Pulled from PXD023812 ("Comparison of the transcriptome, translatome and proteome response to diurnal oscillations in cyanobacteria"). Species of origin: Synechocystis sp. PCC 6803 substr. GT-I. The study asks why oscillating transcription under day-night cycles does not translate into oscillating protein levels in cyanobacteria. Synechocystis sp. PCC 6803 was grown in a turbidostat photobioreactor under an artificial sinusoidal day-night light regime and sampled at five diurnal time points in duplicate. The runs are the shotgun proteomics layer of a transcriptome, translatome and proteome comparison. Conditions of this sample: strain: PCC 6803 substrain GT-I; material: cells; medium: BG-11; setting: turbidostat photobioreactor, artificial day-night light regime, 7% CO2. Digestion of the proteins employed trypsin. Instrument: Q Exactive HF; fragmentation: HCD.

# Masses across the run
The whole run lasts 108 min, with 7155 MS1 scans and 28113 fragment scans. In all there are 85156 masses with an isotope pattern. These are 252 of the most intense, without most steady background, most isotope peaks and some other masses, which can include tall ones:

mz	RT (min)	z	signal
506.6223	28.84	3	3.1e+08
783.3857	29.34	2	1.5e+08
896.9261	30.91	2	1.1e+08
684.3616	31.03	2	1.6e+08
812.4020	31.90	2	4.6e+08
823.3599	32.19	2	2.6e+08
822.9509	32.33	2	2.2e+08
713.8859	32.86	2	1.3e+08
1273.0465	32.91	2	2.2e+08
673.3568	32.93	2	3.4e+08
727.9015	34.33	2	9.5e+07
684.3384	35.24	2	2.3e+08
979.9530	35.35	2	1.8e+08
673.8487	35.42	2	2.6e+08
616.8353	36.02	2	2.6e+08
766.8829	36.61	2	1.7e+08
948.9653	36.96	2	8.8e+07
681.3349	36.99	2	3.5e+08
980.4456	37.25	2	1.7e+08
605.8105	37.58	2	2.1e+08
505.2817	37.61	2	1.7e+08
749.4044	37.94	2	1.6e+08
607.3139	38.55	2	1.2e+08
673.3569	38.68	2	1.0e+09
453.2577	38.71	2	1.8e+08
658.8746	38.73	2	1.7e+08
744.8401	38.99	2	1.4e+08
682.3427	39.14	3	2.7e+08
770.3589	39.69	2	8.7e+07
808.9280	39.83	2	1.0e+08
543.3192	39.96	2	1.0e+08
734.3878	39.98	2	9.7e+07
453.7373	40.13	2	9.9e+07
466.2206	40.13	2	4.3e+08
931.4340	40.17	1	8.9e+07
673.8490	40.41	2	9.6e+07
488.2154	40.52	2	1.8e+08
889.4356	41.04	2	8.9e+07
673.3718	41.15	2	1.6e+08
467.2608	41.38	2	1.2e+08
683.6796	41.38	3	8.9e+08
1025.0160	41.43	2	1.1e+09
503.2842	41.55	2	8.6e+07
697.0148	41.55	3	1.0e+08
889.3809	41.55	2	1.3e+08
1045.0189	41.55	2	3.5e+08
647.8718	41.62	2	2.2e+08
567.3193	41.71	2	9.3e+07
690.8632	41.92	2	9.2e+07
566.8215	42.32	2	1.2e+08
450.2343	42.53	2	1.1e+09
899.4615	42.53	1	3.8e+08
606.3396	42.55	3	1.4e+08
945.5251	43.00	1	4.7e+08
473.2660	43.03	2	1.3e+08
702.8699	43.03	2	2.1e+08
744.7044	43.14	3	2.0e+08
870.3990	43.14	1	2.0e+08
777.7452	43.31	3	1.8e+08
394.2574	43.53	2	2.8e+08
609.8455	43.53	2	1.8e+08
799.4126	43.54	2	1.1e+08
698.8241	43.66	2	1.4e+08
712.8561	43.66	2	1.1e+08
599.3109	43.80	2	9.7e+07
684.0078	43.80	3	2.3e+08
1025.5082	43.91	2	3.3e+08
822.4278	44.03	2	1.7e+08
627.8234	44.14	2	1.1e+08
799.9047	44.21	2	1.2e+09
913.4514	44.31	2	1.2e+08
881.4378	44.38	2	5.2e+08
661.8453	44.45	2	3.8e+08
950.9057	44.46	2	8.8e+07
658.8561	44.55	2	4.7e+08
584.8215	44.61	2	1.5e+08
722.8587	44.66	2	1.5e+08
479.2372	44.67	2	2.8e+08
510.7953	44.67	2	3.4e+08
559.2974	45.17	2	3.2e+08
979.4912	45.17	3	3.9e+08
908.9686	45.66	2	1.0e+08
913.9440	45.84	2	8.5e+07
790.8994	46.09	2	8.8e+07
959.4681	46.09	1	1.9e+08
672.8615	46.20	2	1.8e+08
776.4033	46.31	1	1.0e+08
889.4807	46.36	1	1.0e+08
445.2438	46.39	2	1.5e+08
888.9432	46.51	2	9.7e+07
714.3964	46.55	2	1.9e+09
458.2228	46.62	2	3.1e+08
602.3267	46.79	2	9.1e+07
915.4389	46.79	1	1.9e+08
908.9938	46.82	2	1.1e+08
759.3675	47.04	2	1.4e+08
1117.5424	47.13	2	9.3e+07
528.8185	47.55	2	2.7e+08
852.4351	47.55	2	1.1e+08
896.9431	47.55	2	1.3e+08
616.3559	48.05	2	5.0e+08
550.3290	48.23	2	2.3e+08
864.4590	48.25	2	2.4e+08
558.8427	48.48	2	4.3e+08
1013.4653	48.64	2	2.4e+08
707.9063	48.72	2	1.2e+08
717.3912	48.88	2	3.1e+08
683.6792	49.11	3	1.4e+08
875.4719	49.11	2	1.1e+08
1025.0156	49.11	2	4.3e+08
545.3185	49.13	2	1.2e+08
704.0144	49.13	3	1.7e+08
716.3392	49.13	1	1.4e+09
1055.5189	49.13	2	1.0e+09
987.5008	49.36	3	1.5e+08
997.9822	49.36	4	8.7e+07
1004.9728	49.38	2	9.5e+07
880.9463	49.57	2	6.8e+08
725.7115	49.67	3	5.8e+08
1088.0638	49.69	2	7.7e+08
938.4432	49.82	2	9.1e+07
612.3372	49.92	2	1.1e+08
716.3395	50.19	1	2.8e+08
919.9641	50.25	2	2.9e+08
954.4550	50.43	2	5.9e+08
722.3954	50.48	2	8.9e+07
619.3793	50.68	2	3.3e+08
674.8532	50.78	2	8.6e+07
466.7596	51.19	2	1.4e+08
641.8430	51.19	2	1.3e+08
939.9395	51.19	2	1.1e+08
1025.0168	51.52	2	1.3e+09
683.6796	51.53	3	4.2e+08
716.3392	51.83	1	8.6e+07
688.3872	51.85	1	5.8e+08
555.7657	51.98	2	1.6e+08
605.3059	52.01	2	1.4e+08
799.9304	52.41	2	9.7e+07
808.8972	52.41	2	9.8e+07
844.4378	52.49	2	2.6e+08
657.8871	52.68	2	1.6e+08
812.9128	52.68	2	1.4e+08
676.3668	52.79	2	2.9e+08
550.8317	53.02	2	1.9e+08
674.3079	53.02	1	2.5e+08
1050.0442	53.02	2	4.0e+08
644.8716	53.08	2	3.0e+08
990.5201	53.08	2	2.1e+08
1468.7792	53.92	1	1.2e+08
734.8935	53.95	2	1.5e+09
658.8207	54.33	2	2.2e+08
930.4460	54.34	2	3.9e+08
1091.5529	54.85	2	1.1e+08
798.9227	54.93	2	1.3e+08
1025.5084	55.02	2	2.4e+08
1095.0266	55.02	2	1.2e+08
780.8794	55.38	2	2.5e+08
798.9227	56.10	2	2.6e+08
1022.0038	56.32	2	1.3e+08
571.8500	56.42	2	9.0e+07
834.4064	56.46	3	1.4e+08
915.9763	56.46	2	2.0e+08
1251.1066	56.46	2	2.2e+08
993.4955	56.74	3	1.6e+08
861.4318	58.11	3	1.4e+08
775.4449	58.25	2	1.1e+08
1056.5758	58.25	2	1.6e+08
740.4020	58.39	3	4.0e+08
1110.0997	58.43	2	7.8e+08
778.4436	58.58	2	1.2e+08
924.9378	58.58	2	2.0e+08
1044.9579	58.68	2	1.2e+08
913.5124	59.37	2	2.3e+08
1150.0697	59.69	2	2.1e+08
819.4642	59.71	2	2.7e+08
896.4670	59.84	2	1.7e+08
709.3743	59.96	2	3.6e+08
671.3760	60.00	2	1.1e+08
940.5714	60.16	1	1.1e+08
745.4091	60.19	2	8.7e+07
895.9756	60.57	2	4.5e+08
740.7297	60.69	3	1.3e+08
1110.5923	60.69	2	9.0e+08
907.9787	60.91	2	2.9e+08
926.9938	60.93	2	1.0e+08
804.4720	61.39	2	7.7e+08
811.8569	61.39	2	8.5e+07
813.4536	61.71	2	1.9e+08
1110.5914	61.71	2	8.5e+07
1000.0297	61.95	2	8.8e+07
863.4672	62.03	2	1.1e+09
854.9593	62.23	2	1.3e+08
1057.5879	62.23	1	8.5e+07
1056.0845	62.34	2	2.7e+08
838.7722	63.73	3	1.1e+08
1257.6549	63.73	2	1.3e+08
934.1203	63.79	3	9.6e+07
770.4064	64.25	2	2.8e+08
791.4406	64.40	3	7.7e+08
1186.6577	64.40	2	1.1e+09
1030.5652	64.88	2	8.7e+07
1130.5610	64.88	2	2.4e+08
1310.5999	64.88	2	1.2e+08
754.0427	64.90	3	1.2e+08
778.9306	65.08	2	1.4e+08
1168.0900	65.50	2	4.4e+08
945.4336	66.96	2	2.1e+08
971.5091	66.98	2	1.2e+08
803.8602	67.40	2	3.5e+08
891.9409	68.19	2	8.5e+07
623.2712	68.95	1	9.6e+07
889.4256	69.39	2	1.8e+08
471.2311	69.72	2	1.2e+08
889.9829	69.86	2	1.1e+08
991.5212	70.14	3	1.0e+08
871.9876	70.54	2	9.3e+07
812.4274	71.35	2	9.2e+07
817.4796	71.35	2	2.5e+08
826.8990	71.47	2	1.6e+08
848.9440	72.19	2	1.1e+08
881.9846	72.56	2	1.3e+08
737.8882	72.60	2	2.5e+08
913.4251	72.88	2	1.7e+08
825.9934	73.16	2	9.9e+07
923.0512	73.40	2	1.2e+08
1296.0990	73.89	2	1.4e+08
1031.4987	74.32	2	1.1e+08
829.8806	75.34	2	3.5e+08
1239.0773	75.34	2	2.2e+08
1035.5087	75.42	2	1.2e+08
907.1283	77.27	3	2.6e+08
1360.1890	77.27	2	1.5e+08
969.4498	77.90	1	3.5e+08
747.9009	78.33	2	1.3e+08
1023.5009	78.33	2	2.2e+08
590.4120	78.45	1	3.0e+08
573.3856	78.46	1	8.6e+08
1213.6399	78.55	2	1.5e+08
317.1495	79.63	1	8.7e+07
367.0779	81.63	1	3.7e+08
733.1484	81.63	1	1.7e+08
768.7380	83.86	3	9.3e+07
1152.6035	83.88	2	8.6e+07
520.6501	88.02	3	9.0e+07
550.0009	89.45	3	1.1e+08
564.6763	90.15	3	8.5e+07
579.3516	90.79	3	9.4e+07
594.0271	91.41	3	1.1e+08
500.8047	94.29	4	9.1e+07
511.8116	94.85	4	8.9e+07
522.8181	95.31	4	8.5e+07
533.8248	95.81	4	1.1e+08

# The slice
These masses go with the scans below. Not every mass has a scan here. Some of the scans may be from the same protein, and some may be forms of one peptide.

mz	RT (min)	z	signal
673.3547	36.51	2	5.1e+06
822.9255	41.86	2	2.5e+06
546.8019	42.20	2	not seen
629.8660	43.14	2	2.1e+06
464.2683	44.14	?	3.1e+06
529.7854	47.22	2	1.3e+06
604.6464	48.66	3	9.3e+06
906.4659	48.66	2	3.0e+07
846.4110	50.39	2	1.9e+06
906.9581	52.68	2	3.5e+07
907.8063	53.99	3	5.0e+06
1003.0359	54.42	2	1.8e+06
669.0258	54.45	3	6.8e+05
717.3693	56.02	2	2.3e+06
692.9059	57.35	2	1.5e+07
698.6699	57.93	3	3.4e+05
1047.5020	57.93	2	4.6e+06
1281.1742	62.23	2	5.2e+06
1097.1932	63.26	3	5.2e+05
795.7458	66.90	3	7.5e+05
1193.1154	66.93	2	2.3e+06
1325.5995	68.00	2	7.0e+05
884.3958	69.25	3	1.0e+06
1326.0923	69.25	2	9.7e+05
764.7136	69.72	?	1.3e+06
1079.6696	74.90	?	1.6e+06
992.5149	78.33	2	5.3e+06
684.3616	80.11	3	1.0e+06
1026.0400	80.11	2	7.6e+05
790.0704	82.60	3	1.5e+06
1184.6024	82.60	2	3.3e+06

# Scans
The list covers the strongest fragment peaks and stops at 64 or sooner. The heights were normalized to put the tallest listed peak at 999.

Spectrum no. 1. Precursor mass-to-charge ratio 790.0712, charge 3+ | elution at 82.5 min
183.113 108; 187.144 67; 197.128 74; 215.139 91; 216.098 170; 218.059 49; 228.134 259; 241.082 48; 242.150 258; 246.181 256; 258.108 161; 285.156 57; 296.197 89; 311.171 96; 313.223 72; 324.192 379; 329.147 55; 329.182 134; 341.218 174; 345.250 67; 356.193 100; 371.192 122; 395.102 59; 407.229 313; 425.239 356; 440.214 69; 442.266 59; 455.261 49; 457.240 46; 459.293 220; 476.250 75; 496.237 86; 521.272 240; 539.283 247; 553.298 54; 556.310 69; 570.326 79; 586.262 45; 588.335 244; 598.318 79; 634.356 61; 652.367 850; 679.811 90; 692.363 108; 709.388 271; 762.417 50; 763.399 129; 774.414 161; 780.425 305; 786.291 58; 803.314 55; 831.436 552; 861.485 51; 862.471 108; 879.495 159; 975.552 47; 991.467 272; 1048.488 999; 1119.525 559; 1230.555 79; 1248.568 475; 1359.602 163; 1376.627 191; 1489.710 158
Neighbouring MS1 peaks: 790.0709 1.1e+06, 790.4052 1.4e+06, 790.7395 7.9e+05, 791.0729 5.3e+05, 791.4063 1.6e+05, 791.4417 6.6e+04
Matched peaks:
246.181	y2+
345.250	y3+
459.293	y4+
588.335	y5+
774.414	y6+
831.436	y7+
991.467	y8+
496.237	y8++
1048.488	y9+
1119.525	y10+
1248.568	y11+
1376.627	y12+
1489.710	y13+
324.192	b3+
425.239	b4+
539.283	b5+
652.367	b6+
709.388	b7+
780.425	b8+
879.495	b9+
442.266	y4-NH3+
570.326	y5-H2O+
1230.555	y11-H2O+
1359.602	y12-NH3+
679.811	y12-H2O++
407.229	b4-H2O+
521.272	b5-H2O+
634.356	b6-H2O+
692.363	b7-NH3+
762.417	b8-H2O+
763.399	b8-NH3+
861.485	b9-H2O+
862.471	b9-NH3+
975.552	b10-NH3+
183.113	a2+
296.197	a3+
187.144	internal LT-CO
197.128	internal LT-H2O
215.139	internal LT
216.098	internal TN
218.059	internal GC[+57.0215]
228.134	internal NL
242.150	internal LQ
258.108	internal QE
285.156	internal NLG
311.171	internal LTN-H2O
329.147	internal QEA
329.182	internal LTN
341.218	internal VLQ
356.193	internal NLGA
371.192	internal LQE
Best candidate: [-17.0265]-QVLTNLGAVLQEAGC[+57.0215]GWENVVK - 0.99
From: RutC family protein slr0709 (slr0709, P52761)

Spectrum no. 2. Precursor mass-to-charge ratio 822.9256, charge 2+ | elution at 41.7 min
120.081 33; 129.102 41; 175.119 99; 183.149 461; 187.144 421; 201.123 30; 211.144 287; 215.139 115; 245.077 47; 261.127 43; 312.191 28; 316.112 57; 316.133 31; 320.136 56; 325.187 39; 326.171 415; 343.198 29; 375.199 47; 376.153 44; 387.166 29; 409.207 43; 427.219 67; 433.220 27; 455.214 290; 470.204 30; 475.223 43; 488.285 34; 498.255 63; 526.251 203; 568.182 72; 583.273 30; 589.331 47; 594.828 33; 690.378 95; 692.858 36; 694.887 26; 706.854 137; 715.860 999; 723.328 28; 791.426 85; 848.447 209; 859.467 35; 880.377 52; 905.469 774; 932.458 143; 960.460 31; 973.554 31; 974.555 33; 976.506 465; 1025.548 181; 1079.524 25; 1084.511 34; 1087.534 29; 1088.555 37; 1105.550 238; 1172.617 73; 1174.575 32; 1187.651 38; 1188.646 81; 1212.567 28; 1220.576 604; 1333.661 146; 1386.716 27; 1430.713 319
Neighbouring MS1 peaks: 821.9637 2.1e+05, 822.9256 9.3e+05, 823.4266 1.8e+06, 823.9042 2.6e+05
Matched peaks:
175.119	y1+
375.199	y3+
488.285	y4+
589.331	y5+
690.378	y6+
791.426	y7+
848.447	y8+
905.469	y9+
976.506	y10+
1105.550	y11+
1220.576	y12+
1333.661	y13+
1430.713	y14+
715.860	y14++
215.139	b2+
312.191	b3+
1087.534	y11-H2O+
706.854	y14-H2O++
187.144	a2+
183.149	internal IP-CO
211.144	internal IP
245.077	internal DE
316.112	internal DEA
326.171	internal PLD
455.214	internal PLDE
526.251	internal PLDEA
583.273	internal PLDEAG
Best candidate: TIPLDEAGGTTTLT[+27.9949]AR - 0.85
From: Photosystem II extrinsic protein V (psbV, Q55013)

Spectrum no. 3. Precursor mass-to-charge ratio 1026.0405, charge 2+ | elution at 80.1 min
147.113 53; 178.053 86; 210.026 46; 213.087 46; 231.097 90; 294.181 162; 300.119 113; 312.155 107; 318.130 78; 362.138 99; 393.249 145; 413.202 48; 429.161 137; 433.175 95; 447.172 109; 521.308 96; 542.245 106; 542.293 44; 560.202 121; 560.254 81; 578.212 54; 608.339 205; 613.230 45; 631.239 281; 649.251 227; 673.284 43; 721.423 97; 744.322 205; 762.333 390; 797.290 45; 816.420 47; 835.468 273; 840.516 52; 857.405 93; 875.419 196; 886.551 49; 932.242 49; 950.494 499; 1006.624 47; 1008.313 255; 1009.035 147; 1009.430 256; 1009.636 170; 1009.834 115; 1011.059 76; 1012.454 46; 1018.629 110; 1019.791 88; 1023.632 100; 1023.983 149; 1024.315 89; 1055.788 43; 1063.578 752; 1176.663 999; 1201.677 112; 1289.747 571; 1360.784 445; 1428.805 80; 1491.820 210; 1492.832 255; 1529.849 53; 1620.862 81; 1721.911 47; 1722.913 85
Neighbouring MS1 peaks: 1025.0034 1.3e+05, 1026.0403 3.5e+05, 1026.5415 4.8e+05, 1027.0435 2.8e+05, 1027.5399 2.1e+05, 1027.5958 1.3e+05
Matched peaks:
147.113	y1+
294.181	y2+
393.249	y3+
521.308	y4+
608.339	y5+
721.423	y6+
835.468	y7+
950.494	y8+
1063.578	y9+
1176.663	y10+
1289.747	y11+
1360.784	y12+
1491.820	y13+
1620.862	y14+
1721.911	y15+
560.254	b5+
762.333	b7+
875.419	b8+
312.155	b3-H2O+
413.202	b4-H2O+
542.245	b5-H2O+
673.284	b6-H2O+
744.322	b7-H2O+
857.405	b8-H2O+
213.087	internal ET-H2O
231.097	internal ET
300.119	internal SET-H2O
318.130	internal SET
362.138	internal TEM
433.175	internal TEMA
447.172	internal SETE
1492.832	y13+ M+1
1722.913	y15+ M+1
Best candidate: ISETEMAIILDNLSQVFK - 0.99
From: High-affinity branched-chain amino acid transport ATP-binding protein (livG, Q55614)

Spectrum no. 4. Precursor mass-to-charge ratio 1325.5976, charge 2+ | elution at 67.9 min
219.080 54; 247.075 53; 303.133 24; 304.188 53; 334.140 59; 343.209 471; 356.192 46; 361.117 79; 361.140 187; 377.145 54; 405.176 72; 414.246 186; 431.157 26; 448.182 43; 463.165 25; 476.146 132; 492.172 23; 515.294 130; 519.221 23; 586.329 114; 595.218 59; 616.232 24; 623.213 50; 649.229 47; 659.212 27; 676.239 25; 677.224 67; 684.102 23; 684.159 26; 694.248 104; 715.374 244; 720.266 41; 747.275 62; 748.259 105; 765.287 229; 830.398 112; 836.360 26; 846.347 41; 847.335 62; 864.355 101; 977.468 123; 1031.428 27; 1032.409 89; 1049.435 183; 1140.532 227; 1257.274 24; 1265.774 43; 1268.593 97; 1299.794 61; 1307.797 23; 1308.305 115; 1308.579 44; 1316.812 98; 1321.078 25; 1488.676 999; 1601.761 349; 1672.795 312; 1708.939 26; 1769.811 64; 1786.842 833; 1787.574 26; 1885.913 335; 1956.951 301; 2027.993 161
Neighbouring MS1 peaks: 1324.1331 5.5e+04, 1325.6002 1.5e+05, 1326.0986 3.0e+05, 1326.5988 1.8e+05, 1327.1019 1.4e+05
Matched peaks:
343.209	y3+
414.246	y4+
515.294	y5+
586.329	y6+
715.374	y7+
830.398	y8+
977.468	y9+
1140.532	y10+
1268.593	y11+
1488.676	y13+
1601.761	y14+
1672.795	y15+
1786.842	y16+
1885.913	y17+
1956.951	y18+
2027.993	y19+
247.075	b2+
361.117	b3+
476.146	b4+
623.213	b5+
694.248	b6+
765.287	b7+
864.355	b8+
1049.435	b10+
1769.811	y16-NH3+
676.239	b6-H2O+
677.224	b6-NH3+
747.275	b7-H2O+
748.259	b7-NH3+
846.347	b8-H2O+
847.335	b8-NH3+
1031.428	b10-H2O+
1032.409	b10-NH3+
219.080	a2+
595.218	a5+
836.360	a8+
334.140	internal DFA
356.192	internal AAVN
377.145	internal NDF
405.176	internal DFAA
448.182	internal NDFA
Best candidate: DMNDFAAVNAIYGQYFDEATAPAR - 0.99
From: RutC family protein slr0709 (slr0709, P52761)

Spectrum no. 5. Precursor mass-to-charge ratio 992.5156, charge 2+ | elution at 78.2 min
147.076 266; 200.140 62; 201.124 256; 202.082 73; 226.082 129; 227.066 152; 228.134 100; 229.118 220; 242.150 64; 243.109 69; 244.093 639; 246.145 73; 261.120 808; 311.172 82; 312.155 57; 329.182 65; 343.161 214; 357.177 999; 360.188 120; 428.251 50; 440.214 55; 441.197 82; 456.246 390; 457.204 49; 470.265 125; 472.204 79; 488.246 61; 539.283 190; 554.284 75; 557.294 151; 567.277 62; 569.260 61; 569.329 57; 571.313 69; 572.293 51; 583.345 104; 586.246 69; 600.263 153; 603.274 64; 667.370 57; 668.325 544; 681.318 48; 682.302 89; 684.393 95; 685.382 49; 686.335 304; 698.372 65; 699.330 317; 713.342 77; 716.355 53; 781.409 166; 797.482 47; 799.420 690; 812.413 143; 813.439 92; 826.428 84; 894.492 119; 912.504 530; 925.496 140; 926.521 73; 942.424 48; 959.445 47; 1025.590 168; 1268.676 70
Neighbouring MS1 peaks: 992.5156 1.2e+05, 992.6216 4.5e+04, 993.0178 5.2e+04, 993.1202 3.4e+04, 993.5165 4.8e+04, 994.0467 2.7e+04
Matched peaks:
147.076	y1+
261.120	y2+
360.188	y3+
488.246	y4+
603.274	y5+
716.355	y6+
959.445	y8+
229.118	b2+
357.177	b3+
456.246	b4+
557.294	b5+
686.335	b6+
799.420	b7+
912.504	b8+
1025.590	b9+
1268.676	b11+
243.109	y2-H2O+
244.093	y2-NH3+
343.161	y3-NH3+
586.246	y5-NH3+
699.330	y6-NH3+
942.424	y8-NH3+
539.283	b5-H2O+
668.325	b6-H2O+
781.409	b7-H2O+
894.492	b8-H2O+
201.124	a2+
329.182	a3+
428.251	a4+
200.140	internal QV-CO
228.134	internal QV
242.150	internal IQ
457.204	internal DQVN
470.265	internal LIDQ
472.204	internal DQID
Best candidate: DIQVTEILIDQIDQVNQ - 0.99
From: Nitrate import ATP-binding protein NrtC (nrtC, P73450)

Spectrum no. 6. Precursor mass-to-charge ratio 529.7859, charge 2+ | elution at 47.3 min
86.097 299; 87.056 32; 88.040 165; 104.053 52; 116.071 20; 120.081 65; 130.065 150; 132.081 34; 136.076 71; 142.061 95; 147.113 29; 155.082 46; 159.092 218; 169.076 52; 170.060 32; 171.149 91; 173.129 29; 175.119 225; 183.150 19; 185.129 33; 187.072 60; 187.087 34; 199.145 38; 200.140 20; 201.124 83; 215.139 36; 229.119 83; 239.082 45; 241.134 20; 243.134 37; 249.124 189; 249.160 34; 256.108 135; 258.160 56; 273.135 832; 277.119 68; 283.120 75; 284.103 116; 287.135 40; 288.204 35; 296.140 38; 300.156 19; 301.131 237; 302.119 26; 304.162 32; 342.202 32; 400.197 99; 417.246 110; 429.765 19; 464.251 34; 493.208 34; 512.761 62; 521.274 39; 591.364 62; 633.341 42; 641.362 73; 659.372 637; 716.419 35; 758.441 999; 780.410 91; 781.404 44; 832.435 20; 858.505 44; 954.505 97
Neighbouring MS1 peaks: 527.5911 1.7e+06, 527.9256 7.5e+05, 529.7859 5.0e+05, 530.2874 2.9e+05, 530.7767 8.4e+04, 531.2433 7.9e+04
Matched peaks:
175.119	y1+
304.162	y2+
417.246	y3+
659.372	y5+
758.441	y6+
301.131	b2+
400.197	b3+
287.135	y2-NH3+
641.362	y5-H2O+
464.251	y7-NH3++
283.120	b2-H2O+
284.103	b2-NH3+
87.056	a1+
273.135	a2+
521.274	prec-NH3++
201.124	internal VE-CO
215.139	internal EI-CO
229.119	internal VE
243.134	internal EI
342.202	internal VEI
86.097	immonium L/I
159.092	immonium W
Best candidate: NWVEIIER - 0.95
From: Nitrate import ATP-binding protein NrtC (nrtC, P73450) (or a close relative)

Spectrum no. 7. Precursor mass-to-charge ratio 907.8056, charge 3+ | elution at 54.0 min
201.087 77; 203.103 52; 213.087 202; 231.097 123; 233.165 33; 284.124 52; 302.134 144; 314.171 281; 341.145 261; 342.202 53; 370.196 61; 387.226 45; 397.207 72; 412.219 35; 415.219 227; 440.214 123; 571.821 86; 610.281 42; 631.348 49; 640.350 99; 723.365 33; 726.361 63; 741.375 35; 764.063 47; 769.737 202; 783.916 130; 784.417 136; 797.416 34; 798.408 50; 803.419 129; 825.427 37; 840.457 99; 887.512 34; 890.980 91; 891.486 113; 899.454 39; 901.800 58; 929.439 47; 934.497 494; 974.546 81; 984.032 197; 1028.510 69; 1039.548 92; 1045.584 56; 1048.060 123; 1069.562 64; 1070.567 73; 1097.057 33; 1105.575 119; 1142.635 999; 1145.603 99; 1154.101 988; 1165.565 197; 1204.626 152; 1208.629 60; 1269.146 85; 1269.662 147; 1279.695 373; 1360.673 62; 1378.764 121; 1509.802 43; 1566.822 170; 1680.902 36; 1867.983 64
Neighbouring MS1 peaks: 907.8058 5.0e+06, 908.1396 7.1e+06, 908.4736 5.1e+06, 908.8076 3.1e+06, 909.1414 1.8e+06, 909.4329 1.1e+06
Matched peaks:
887.512	y7+
974.546	y8+
1045.584	y9+
1142.635	y10+
571.821	y10++
1279.695	y11+
640.350	y11++
1378.764	y12+
1509.802	y13+
1566.822	y14+
783.916	y14++
840.457	y15++
890.980	y16++
1867.983	y17+
934.497	y17++
984.032	y18++
1048.060	y19++
1105.575	y20++
1154.101	y21++
1204.626	y22++
803.419	y22+++
1269.146	y23++
314.171	b3+
415.219	b4+
631.348	y11-H2O++
1039.548	y19-NH3++
1097.057	y20-NH3++
397.207	b4-H2O+
387.226	a4+
901.800	prec-H2O+++
201.087	internal AE
203.103	internal ET-CO
213.087	internal PD
231.097	internal ET
284.124	internal AET-H2O
302.134	internal AET
341.145	internal PDQ
440.214	internal PDQV
784.417	y14++ M+1
891.486	y16++ M+1
Best candidate: LAETPDQVSTLGMVHPASMQNLLLR - 0.99
From: Nitrate import ATP-binding protein NrtC (nrtC, P73450)

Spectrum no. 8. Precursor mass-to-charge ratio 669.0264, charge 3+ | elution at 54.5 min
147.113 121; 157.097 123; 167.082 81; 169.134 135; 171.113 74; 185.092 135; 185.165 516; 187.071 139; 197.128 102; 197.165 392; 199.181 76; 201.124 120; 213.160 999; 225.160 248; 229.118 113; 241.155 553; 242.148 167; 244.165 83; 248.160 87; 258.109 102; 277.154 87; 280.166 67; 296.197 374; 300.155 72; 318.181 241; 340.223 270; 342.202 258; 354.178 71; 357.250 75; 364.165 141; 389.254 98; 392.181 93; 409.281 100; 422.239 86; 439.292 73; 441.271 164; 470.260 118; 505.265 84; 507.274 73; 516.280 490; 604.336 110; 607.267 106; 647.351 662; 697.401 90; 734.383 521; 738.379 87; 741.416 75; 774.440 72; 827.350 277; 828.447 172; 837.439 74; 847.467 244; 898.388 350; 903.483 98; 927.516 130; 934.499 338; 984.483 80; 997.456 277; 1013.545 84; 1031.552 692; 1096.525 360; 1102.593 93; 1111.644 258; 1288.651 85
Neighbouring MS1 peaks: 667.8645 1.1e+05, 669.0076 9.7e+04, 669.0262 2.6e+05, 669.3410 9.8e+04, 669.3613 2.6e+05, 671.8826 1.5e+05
Matched peaks:
147.113	y1+
422.239	y3+
647.351	y5+
734.383	y6+
847.467	y7+
934.499	y8+
1031.552	y9+
516.280	y9++
1102.593	y10+
1288.651	y12+
213.160	b2+
342.202	b3+
441.271	b4+
604.336	b5+
774.440	b7+
903.483	b8+
277.154	y2-NH3+
1013.545	y9-H2O+
507.274	y9-H2O++
185.165	a2+
157.097	internal PS-CO
167.082	internal PS-H2O
171.113	internal LG
185.092	internal PS
187.071	internal GE
201.124	internal SL
229.118	internal EV
258.109	internal GEA
300.155	internal LGE
354.178	internal PQQ
392.181	internal EVY
505.265	internal IEVY
Best candidate: VIEVYLGEAPSLSPQQFK - 0.99
From: High-affinity branched-chain amino acid transport ATP-binding protein (livG, Q55614)

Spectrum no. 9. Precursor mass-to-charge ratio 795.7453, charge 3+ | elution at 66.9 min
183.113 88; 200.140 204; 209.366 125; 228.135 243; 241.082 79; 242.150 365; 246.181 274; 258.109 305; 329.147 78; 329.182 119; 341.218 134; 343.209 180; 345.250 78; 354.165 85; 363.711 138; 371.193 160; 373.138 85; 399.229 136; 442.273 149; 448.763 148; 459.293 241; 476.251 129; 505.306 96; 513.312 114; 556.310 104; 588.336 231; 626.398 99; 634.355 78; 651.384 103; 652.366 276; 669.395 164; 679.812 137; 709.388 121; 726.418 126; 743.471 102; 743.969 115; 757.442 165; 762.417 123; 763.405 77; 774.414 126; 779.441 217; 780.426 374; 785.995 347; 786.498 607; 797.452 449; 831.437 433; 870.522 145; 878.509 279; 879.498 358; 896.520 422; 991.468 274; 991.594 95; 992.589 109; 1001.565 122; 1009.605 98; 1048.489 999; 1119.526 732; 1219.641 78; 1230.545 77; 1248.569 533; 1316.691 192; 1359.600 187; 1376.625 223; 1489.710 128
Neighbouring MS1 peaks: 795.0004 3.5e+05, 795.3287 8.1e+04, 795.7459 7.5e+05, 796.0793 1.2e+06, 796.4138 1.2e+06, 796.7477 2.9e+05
Against scan 1, the neutral mass is about 17.02 Da heavier. The peaks in common include that scan's y6+, y7+, y8+, y9+, y10+, y11+, y12+ and y13+. Moved by the same mass: scan 1's b3+ to 341.218, b5+ to 556.310, b6+ to 669.395, b7+ to 726.418, b8+ to 797.452.
Matched peaks:
246.181	y2+
345.250	y3+
459.293	y4+
588.336	y5+
774.414	y6+
831.437	y7+
991.468	y8+
1048.489	y9+
1119.526	y10+
1248.569	y11+
1376.625	y12+
1489.710	y13+
228.135	b2+
341.218	b3+
556.310	b5+
669.395	b6+
726.418	b7+
797.452	b8+
896.520	b9+
1009.605	b10+
1359.600	y12-NH3+
679.812	y12-H2O++
651.384	b6-H2O+
652.366	b6-NH3+
709.388	b7-NH3+
779.441	b8-H2O+
780.426	b8-NH3+
878.509	b9-H2O+
879.498	b9-NH3+
991.594	b10-H2O+
200.140	a2+
242.150	internal LQ
258.109	internal QE
329.147	internal QEA
329.182	internal LTN
371.193	internal LQE
992.589	b10-H2O+ M+1
Best candidate: QVLTNLGAVLQEAGC[+57.0215]GWENVVK - 0.99
From: RutC family protein slr0709 (slr0709, P52761)
Probably mixed in: GAFPSMMLMLAVPAR [z=2] - y3+ 343.209, y5+ 513.312, y6+ 626.398, y7+ 757.442, y8+ 870.522, y9+ 1001.565, y11+ 1219.641, y12+ 1316.691

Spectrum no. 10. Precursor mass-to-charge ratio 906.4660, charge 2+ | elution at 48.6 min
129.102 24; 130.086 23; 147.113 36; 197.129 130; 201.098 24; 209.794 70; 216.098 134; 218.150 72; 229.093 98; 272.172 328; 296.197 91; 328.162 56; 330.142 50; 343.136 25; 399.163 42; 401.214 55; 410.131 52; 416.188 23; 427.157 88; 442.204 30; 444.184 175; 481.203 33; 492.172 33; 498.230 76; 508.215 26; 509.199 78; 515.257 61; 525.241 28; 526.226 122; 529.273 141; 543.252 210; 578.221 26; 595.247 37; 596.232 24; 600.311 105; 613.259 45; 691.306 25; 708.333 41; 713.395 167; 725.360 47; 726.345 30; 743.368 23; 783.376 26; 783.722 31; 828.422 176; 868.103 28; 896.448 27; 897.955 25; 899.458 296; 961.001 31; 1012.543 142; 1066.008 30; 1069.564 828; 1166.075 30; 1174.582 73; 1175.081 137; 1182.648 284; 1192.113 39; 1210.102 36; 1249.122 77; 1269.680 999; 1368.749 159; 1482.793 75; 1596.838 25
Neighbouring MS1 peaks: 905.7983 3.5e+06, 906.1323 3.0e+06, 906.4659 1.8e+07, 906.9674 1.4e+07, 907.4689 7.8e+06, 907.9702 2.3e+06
Matched peaks:
272.172	y2+
401.214	y3+
529.273	y5+
600.311	y6+
713.395	y7+
828.422	y8+
899.458	y9+
1012.543	y10+
1069.564	y11+
1182.648	y12+
1269.680	y13+
1368.749	y14+
1482.793	y15+
1596.838	y16+
216.098	b2+
330.142	b3+
444.184	b4+
543.252	b5+
743.368	b7+
427.157	b4-NH3+
525.241	b5-H2O+
526.226	b5-NH3+
613.259	b6-NH3+
725.360	b7-H2O+
726.345	b7-NH3+
896.448	b9-NH3+
416.188	a4+
515.257	a5+
897.955	prec-NH3++
201.098	internal NN-CO
229.093	internal NN
328.162	internal NNV
343.136	internal NNN
442.204	internal NNNV
Best candidate: TNNNVSLGLADLAGAEPR - 0.99
From: Photosystem II extrinsic protein V (psbV, Q55013)

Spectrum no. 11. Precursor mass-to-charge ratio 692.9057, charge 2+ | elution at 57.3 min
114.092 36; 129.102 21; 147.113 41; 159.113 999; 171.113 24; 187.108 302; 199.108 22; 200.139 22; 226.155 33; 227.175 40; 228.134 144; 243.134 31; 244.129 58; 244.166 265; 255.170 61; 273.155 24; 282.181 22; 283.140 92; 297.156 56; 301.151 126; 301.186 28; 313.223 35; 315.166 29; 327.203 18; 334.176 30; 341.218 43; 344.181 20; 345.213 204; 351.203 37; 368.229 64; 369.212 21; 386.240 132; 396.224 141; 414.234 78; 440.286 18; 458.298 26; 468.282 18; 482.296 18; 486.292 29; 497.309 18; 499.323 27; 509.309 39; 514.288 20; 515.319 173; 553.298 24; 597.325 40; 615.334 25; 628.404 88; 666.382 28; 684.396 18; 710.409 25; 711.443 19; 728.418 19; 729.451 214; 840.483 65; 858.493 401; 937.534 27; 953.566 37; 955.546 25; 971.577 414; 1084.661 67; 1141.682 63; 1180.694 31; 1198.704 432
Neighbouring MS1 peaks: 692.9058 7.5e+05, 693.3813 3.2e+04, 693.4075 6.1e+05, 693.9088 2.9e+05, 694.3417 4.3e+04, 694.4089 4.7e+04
Matched peaks:
147.113	y1+
244.166	y2+
345.213	y3+
458.298	y4+
515.319	y5+
628.404	y6+
729.451	y7+
858.493	y8+
971.577	y9+
486.292	y9++
1084.661	y10+
1141.682	y11+
1198.704	y12+
187.108	b2+
244.129	b3+
301.151	b4+
414.234	b5+
129.102	y1-H2O+
226.155	y2-H2O+
327.203	y3-H2O+
440.286	y4-H2O+
497.309	y5-H2O+
711.443	y7-H2O+
840.483	y8-H2O+
953.566	y9-H2O+
1180.694	y12-H2O+
283.140	b4-H2O+
396.224	b5-H2O+
509.309	b6-H2O+
159.113	a2+
273.155	a4+
386.240	a5+
684.396	prec-NH3++
171.113	internal GL
199.108	internal TP
227.175	internal LL
228.134	internal GGL
243.134	internal LE
341.218	internal GGLL
344.181	internal LET
369.212	internal GLTP
Best candidate: SVGGLLETIGLTPK - 0.99
From: High-affinity branched-chain amino acid transport ATP-binding protein (livG, Q55614)

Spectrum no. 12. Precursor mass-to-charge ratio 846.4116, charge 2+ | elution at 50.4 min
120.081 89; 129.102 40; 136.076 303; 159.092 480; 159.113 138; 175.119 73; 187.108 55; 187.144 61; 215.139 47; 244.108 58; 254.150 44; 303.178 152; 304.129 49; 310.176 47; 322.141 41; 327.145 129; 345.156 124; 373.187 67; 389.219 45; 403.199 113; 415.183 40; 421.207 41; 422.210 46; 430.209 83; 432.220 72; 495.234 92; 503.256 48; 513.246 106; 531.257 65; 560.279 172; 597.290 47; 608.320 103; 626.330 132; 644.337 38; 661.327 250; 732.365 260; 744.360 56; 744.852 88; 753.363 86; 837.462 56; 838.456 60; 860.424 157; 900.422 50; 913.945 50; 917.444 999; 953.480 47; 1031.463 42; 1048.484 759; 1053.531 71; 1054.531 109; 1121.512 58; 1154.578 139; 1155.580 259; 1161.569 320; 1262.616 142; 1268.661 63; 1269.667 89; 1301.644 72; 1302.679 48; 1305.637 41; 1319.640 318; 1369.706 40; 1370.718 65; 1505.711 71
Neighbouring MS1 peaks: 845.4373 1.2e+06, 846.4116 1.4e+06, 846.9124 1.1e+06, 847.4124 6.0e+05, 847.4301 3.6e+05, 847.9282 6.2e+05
Matched peaks:
175.119	y1+
303.178	y2+
432.220	y3+
503.256	y4+
560.279	y5+
661.327	y6+
732.365	y7+
860.424	y8+
917.444	y9+
1048.484	y10+
1161.569	y11+
1262.616	y12+
1319.640	y13+
1505.711	y14+
753.363	y14++
187.108	b2+
373.187	b3+
430.209	b4+
531.257	b5+
644.337	b6+
900.422	y9-NH3+
1031.463	y10-NH3+
744.360	y14-H2O++
744.852	y14-NH3++
513.246	b5-H2O+
626.330	b6-H2O+
159.113	a2+
187.144	internal TL-CO
215.139	internal TL
244.108	internal WG
327.145	internal WGT-H2O
345.156	internal WGT
403.199	internal GTLM
159.092	immonium W
Best candidate: SVWGTLMGQATGAEQR - 0.99
From: High-affinity branched-chain amino acid transport ATP-binding protein (livG, Q55614)

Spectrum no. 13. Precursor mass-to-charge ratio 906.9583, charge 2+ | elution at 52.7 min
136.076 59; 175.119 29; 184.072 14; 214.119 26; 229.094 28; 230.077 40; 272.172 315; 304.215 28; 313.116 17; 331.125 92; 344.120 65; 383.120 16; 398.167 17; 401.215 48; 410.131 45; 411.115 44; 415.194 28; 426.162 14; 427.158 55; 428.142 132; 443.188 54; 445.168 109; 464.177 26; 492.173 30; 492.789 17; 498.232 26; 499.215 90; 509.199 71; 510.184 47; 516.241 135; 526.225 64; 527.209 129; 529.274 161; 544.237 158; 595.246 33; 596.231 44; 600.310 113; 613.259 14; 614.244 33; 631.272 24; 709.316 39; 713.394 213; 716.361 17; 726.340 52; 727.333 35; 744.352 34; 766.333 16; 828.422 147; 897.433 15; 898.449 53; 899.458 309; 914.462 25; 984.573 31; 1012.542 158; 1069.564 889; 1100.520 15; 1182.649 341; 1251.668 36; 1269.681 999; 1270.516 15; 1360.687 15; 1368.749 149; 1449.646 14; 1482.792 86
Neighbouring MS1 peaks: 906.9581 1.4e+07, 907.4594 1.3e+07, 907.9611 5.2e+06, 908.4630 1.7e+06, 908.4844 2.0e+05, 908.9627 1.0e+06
Compared with scan 10, this peptide measures about 0.98 Da heavier. Recurring here: scan 10's y8+, y9+, y10+, y11+, y12+, y13+, y14+ and y15+. Shifted by that mass: scan 10's b3+ to 331.125, b4+ to 445.168, b5+ to 544.237, b7+ to 744.352.
Matched peaks:
175.119	y1+
272.172	y2+
401.215	y3+
529.274	y5+
600.310	y6+
713.394	y7+
828.422	y8+
899.458	y9+
1012.542	y10+
1069.564	y11+
1182.649	y12+
1269.681	y13+
1368.749	y14+
1482.792	y15+
331.125	b3+
445.168	b4+
544.237	b5+
631.272	b6+
744.352	b7+
914.462	b9+
1100.520	b11+
1251.668	y13-H2O+
313.116	b3-H2O+
427.158	b4-H2O+
428.142	b4-NH3+
526.225	b5-H2O+
527.209	b5-NH3+
613.259	b6-H2O+
614.244	b6-NH3+
726.340	b7-H2O+
727.333	b7-NH3+
897.433	b9-NH3+
516.241	a5+
716.361	a7+
898.449	prec-NH3++
214.119	internal NV
229.094	internal NN
230.077	internal N[+0.9840]N
344.120	internal N[+0.9840]NN
415.194	internal NNVS
443.188	internal N[+0.9840]NNV
Best candidate: TN[+0.9840]NNVSLGLADLAGAEPR - 0.70; or TNN[+0.9840]NVSLGLADLAGAEPR - 0.30
Localization is not certain.
From: Photosystem II extrinsic protein V (psbV, Q55013)

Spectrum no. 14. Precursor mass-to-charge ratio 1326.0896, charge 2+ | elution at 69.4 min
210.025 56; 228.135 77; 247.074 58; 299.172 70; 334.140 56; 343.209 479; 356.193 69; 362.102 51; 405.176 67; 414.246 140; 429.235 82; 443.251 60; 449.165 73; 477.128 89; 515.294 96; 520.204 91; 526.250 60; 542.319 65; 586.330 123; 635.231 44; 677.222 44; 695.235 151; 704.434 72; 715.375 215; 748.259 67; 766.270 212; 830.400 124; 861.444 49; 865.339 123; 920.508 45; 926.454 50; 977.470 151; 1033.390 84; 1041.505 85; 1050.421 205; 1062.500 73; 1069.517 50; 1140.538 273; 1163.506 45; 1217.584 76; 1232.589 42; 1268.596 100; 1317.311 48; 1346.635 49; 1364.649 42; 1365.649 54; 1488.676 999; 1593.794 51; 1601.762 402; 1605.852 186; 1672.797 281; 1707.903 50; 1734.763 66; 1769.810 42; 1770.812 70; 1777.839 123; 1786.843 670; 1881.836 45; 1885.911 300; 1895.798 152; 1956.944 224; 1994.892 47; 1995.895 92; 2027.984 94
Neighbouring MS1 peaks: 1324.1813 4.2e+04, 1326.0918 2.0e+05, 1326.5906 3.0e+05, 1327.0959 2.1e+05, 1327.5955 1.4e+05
Relative to scan 4, the neutral mass is about 0.98 Da heavier. The peaks in common include that scan's y11+, y13+, y14+, y15+, y16+, y17+, y18+ and y19+. Shifted by that mass: scan 4's b3+ to 362.102, b4+ to 477.128, b6+ to 695.235, b7+ to 766.270, b8+ to 865.339.
Matched peaks:
343.209	y3+
414.246	y4+
515.294	y5+
586.330	y6+
715.375	y7+
830.400	y8+
977.470	y9+
1140.538	y10+
1268.596	y11+
1488.676	y13+
1601.762	y14+
1672.797	y15+
1786.843	y16+
1885.911	y17+
1956.944	y18+
2027.984	y19+
247.074	b2+
362.102	b3+
477.128	b4+
695.235	b6+
766.270	b7+
865.339	b8+
1050.421	b10+
1163.506	b11+
1769.810	y16-NH3+
677.222	b6-H2O+
748.259	b7-H2O+
1033.390	b10-NH3+
299.172	internal NAI
334.140	internal DFA
356.193	internal AAVN
405.176	internal DFAA
449.165	internal N[+0.9840]DFA
1770.812	y16-NH3+ M+1
Best candidate: DMN[+0.9840]DFAAVNAIYGQYFDEATAPAR - 0.98
From: RutC family protein slr0709 (slr0709, P52761)

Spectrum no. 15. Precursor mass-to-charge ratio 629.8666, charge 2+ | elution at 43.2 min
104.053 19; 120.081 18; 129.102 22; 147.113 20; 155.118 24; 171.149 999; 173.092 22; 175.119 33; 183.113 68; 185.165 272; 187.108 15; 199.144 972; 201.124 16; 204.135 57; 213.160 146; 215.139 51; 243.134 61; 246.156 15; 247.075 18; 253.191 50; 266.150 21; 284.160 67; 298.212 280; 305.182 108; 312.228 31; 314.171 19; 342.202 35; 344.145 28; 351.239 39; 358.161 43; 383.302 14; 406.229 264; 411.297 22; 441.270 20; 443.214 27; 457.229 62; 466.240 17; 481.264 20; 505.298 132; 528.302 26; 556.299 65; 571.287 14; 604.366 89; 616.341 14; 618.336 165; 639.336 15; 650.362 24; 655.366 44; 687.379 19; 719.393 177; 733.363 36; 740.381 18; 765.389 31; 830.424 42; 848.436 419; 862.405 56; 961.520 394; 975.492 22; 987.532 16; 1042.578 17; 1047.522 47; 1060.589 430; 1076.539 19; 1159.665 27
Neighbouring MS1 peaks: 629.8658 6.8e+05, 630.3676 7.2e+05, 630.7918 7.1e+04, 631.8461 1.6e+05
Matched peaks:
147.113	y1+
204.135	y2+
305.182	y3+
406.229	y4+
505.298	y5+
604.366	y6+
719.393	y7+
848.436	y8+
961.520	y9+
481.264	y9++
1060.589	y10+
1159.665	y11+
199.144	b2+
298.212	b3+
411.297	b4+
655.366	b6+
129.102	y1-H2O+
187.108	y2-NH3+
830.424	y8-H2O+
1042.578	y10-H2O+
171.149	a2+
383.302	a4+
183.113	internal VT-H2O
185.165	internal VL-CO
201.124	internal VT
213.160	internal VL
215.139	internal LE-CO
243.134	internal LE
312.228	internal VVL
314.171	internal DVV
342.202	internal VLE
344.145	internal EDV
358.161	internal LED
441.270	internal VVLE
443.214	internal EDVV
457.229	internal VLED
Best candidate: VVVLEDVVTTGK - 0.99
From: Orotate phosphoribosyltransferase (pyrE, Q55574)

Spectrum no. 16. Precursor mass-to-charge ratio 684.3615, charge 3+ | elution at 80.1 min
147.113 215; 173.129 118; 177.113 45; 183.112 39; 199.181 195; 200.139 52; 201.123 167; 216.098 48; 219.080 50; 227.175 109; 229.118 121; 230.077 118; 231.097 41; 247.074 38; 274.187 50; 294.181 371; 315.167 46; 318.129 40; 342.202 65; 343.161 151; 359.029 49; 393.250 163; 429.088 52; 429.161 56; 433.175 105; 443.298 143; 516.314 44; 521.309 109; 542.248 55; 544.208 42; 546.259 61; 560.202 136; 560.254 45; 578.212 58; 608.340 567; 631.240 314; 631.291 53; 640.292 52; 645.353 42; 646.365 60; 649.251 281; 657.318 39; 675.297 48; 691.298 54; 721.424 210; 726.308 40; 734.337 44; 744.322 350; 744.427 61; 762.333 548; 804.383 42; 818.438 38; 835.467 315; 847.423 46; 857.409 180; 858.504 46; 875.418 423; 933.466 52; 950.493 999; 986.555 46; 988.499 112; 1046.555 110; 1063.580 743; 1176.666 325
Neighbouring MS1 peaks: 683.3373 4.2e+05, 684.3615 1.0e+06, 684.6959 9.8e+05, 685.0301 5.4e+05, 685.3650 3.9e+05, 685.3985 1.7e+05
Same neutral mass as scan 3, in a different charge state and at about the same time. The peaks in common include that scan's y3+, y4+, y5+, y6+, y7+, y8+, y9+ and y10+.
Matched peaks:
147.113	y1+
294.181	y2+
393.250	y3+
521.309	y4+
608.340	y5+
721.424	y6+
835.467	y7+
950.493	y8+
1063.580	y9+
1176.666	y10+
201.123	b2+
560.254	b5+
691.298	b6+
762.333	b7+
875.418	b8+
988.499	b9+
818.438	y7-NH3+
933.466	y8-NH3+
1046.555	y9-NH3+
183.112	b2-H2O+
542.248	b5-H2O+
744.322	b7-H2O+
857.409	b8-H2O+
173.129	a2+
734.337	a7+
847.423	a8+
199.181	internal II-CO
216.098	internal SQ
227.175	internal II
229.118	internal LD
230.077	internal DN
231.097	internal ET
315.167	internal NLS
318.129	internal SET
342.202	internal ILD
343.161	internal LDN
433.175	internal TEMA
Best candidate: ISETEMAIILDNLSQVFK - 0.99
From: High-affinity branched-chain amino acid transport ATP-binding protein (livG, Q55614)

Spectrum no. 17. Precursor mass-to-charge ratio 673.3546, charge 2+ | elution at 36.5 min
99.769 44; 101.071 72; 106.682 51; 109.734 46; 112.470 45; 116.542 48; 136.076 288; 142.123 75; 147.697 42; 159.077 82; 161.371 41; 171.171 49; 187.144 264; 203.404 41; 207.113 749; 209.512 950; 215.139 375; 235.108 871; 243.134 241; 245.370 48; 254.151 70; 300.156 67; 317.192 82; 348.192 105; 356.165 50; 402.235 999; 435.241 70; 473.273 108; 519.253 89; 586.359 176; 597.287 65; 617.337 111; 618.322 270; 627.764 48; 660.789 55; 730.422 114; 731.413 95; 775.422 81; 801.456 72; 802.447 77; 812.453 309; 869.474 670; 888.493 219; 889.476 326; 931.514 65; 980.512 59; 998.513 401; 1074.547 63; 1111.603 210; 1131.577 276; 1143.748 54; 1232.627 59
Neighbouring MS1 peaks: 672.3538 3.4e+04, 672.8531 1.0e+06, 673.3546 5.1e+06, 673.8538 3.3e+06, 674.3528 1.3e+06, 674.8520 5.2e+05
Matched peaks:
402.235	y4+
473.273	y5+
586.359	y6+
812.453	y8+
869.474	y9+
435.241	y9++
998.513	y10+
1111.603	y11+
235.108	b2+
348.192	b3+
980.512	y10-H2O+
207.113	a2+
159.077	internal GT
215.139	internal IE-CO
243.134	internal IE
300.156	internal IEG
136.076	immonium Y
Best candidate: AYIEGPELAPGTK - 0.99
From: Orotate phosphoribosyltransferase (pyrE, Q55574)

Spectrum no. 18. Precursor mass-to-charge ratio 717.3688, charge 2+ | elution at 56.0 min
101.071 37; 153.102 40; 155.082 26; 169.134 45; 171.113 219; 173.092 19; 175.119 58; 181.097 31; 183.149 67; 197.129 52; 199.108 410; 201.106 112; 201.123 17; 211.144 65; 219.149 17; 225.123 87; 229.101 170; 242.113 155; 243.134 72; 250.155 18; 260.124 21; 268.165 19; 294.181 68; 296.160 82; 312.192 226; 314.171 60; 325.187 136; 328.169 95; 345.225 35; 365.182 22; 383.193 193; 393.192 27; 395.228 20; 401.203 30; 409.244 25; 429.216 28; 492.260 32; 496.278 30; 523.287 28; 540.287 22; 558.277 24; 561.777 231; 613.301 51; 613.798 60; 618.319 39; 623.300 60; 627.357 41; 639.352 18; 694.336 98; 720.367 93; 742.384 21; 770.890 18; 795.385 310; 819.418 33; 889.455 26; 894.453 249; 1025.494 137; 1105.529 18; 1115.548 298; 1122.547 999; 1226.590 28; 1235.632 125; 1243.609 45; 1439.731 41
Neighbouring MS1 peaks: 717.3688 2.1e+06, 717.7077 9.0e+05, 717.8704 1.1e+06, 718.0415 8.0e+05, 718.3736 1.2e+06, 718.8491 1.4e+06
Matched peaks:
175.119	y1+
393.192	y3+
492.260	y4+
623.300	y5+
694.336	y6+
795.385	y7+
894.453	y8+
1025.494	y9+
1122.547	y10+
561.777	y10++
1235.632	y11+
618.319	y11++
199.108	b2+
312.192	b3+
409.244	b4+
540.287	b5+
639.352	b6+
1105.529	y10-NH3+
181.097	b2-H2O+
294.181	b3-H2O+
171.113	a2+
155.082	internal TA-H2O
173.092	internal TA
183.149	internal PL-CO
201.106	internal PM-CO
201.123	internal VT
211.144	internal PL
229.101	internal PM
328.169	internal PMV
429.216	internal PMVT
Best candidate: TPLPMVTAMVMSR - 0.99
From: Nitrate import ATP-binding protein NrtC (nrtC, P73450)

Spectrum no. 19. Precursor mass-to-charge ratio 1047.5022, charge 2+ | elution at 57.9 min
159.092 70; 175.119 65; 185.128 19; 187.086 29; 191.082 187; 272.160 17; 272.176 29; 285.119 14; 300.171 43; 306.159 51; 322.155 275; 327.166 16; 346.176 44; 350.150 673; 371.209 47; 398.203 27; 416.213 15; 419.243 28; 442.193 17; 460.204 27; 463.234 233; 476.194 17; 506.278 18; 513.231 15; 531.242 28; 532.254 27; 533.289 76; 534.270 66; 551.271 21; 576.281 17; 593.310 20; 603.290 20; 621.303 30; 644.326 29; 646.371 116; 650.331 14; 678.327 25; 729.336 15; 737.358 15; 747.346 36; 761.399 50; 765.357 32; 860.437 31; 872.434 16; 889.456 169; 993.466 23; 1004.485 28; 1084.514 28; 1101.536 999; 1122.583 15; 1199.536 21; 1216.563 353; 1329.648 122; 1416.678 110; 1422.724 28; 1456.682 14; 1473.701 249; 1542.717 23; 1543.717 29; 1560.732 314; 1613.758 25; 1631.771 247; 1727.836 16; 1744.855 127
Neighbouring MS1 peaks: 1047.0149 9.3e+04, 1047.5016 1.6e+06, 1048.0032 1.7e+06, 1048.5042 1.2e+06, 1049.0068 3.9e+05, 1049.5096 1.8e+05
Matched peaks:
175.119	y1+
306.159	y2+
419.243	y3+
533.289	y4+
646.371	y5+
761.399	y6+
889.456	y7+
1004.485	y8+
1101.536	y9+
551.271	y9++
1216.563	y10+
1329.648	y11+
1416.678	y12+
1473.701	y13+
737.358	y13++
1560.732	y14+
1631.771	y15+
1744.855	y16+
350.150	b2+
463.234	b3+
534.270	b4+
621.303	b5+
678.327	b6+
765.357	b7+
993.466	b9+
872.434	y7-NH3+
1084.514	y9-NH3+
1199.536	y10-NH3+
1456.682	y13-NH3+
1542.717	y14-H2O+
1613.758	y15-H2O+
1727.836	y16-NH3+
603.290	b5-H2O+
747.346	b7-H2O+
860.437	b8-H2O+
1543.717	b14-H2O+
322.155	a2+
506.278	a4+
593.310	a5+
650.331	a6+
185.128	internal LA
272.160	internal LAS
272.176	internal WL-CO
300.171	internal WL
371.209	internal WLA
159.092	immonium W
Best candidate: YWLASGSIDPDQDINLMR - 0.99
From: Nitrate import ATP-binding protein NrtC (nrtC, P73450)

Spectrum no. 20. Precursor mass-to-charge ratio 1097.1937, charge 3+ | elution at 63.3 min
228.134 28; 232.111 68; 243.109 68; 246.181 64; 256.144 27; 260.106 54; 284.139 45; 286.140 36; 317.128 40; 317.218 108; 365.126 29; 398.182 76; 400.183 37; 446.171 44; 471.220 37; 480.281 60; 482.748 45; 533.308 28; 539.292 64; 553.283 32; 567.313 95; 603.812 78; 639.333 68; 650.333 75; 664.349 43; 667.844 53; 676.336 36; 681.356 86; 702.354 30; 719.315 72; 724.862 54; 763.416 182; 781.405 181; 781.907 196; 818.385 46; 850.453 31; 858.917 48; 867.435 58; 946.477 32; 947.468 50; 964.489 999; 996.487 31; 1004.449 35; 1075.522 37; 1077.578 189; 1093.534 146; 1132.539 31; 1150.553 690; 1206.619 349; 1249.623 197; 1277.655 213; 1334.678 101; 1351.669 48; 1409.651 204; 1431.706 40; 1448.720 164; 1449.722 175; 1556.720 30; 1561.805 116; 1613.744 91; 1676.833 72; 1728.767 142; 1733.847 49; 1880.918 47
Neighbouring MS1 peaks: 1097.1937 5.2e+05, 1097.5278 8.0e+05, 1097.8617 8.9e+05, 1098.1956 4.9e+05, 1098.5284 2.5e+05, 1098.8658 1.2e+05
Matched peaks:
246.181	y2+
317.218	y3+
480.281	y4+
567.313	y5+
681.356	y6+
867.435	y7+
482.748	y8++
1093.534	y9+
1150.553	y10+
1249.623	y11+
1409.651	y12+
1556.720	y13+
1613.744	y14+
1728.767	y15+
533.308	b5+
664.349	b6+
763.416	b7+
850.453	b8+
964.489	b9+
1077.578	b10+
1206.619	b11+
1277.655	b12+
1334.678	b13+
1448.720	b14+
1561.805	b15+
1676.833	b16+
1733.847	b17+
1880.918	b18+
1075.522	y9-H2O+
1132.539	y10-H2O+
946.477	b9-H2O+
947.468	b9-NH3+
1431.706	b14-NH3+
228.134	internal NL
232.111	internal QM-CO
243.109	internal AGN
256.144	internal PW-CO
260.106	internal QM
284.139	internal PW
286.140	internal IDG
317.128	internal C[+57.0215]VG
365.126	internal GFC[+57.0215]
398.182	internal PWN
400.183	internal GNID
446.171	internal C[+57.0215]VGE
553.283	internal PPQMV
650.333	internal PPPQMV
719.315	internal PWNSYA
1449.722	b14+ M+1
Best candidate: LPPPQMVSNLEAGNIDGFC[+57.0215]VGEPWNSYAVK - 0.65; or PLPPQMVSNLEAGNIDGFC[+57.0215]VGEPWNSYAVK - 0.35
These differ by one swap of neighbours.
From: Nitrate import ATP-binding protein NrtC (nrtC, P73450), if the peptide is right

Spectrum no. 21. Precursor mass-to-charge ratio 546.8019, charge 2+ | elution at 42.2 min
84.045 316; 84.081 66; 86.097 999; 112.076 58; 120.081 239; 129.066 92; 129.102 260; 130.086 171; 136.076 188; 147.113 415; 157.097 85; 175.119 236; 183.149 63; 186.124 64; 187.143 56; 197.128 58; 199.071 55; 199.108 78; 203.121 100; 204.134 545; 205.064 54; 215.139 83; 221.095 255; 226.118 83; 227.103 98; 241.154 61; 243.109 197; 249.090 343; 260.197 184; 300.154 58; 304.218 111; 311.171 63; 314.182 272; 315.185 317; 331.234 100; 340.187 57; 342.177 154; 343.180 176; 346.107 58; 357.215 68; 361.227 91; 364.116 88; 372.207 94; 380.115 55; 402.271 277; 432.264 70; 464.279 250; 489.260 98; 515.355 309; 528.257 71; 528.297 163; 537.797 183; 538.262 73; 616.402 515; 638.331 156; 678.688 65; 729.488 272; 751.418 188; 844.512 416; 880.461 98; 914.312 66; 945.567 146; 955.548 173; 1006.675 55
Matched peaks:
147.113	y1+
260.197	y2+
331.234	y3+
402.271	y4+
515.355	y5+
616.402	y6+
729.488	y7+
844.512	y8+
945.567	y9+
249.090	b2+
364.116	b3+
129.102	y1-H2O+
130.086	y1-NH3+
464.279	y9-H2O++
346.107	b3-H2O+
221.095	a2+
537.797	prec-H2O++
187.143	internal LT-CO
197.128	internal LT-H2O
215.139	internal LT
357.215	internal TLAA
84.081	immonium K-NH3
86.097	immonium L/I
Best candidate: M[+15.9949]TDLTLAALK - 0.99
From: Orotate phosphoribosyltransferase (pyrE, Q55574)

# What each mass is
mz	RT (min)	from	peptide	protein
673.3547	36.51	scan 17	AYIEGPELAPGTK	pyrE
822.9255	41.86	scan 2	TIPLDEAGGTTTLT[+27.9949]AR	psbV
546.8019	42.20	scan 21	M[+15.9949]TDLTLAALK	pyrE
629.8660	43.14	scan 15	VVVLEDVVTTGK	pyrE
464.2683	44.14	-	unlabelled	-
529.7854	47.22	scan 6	NWVEIIER	nrtC (or a close relative)
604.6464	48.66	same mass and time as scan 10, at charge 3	TNNNVSLGLADLAGAEPR	psbV
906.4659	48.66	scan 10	TNNNVSLGLADLAGAEPR	psbV
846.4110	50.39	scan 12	SVWGTLMGQATGAEQR	livG
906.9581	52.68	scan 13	TN[+0.9840]NNVSLGLADLAGAEPR (site uncertain)	psbV
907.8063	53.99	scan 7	LAETPDQVSTLGMVHPASMQNLLLR	nrtC
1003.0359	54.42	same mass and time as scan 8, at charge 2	VIEVYLGEAPSLSPQQFK	livG
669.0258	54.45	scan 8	VIEVYLGEAPSLSPQQFK	livG
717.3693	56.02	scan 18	TPLPMVTAMVMSR	nrtC
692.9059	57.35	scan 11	SVGGLLETIGLTPK	livG
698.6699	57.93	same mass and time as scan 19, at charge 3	YWLASGSIDPDQDINLMR	nrtC
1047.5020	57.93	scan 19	YWLASGSIDPDQDINLMR	nrtC
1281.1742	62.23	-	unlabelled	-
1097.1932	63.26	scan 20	LPPPQMVSNLEAGNIDGFC[+57.0215]VGEPWNSYAVK (uncertain)	nrtC, if the peptide is right
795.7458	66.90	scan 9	QVLTNLGAVLQEAGC[+57.0215]GWENVVK	slr0709
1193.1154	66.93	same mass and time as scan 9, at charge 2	QVLTNLGAVLQEAGC[+57.0215]GWENVVK	slr0709
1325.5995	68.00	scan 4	DMNDFAAVNAIYGQYFDEATAPAR	slr0709
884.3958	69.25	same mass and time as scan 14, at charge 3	DMN[+0.9840]DFAAVNAIYGQYFDEATAPAR	slr0709
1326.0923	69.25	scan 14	DMN[+0.9840]DFAAVNAIYGQYFDEATAPAR	slr0709
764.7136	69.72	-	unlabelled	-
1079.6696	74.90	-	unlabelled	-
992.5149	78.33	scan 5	DIQVTEILIDQIDQVNQ	nrtC
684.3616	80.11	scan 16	ISETEMAIILDNLSQVFK	livG
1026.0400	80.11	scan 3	ISETEMAIILDNLSQVFK	livG
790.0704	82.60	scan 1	[-17.0265]-QVLTNLGAVLQEAGC[+57.0215]GWENVVK	slr0709
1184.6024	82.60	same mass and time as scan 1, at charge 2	[-17.0265]-QVLTNLGAVLQEAGC[+57.0215]GWENVVK	slr0709

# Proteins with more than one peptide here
- Scans 1, 4, 9 and 14: 2 peptides of RutC family protein slr0709 (slr0709, P52761). These scans cover residues 55-76 and 83-106 of its 130 residues.
- Scans 2, 10 and 13: 2 peptides of Photosystem II extrinsic protein V (psbV, Q55013). These scans cover residues 34-49 and 73-90 of its 160 residues.
- Scans 3, 8, 11, 12 and 16: 4 peptides of High-affinity branched-chain amino acid transport ATP-binding protein (livG, Q55614). These scans cover residues 110-139, 238-255 and 270-287 of its 373 residues.
- Scans 5, 6, 7, 18 and 19: 5 peptides of Nitrate import ATP-binding protein NrtC (nrtC, P73450). These scans cover residues 354-366, 392-434, 596-603 and 654-670 of its 670 residues. 1 of the peptides could also come from a close relative. Scan 20 may belong here too.
- Scans 15, 17 and 21: 3 peptides of Orotate phosphoribosyltransferase (pyrE, Q55574). These scans cover residues 1-10 and 118-142 of its 198 residues.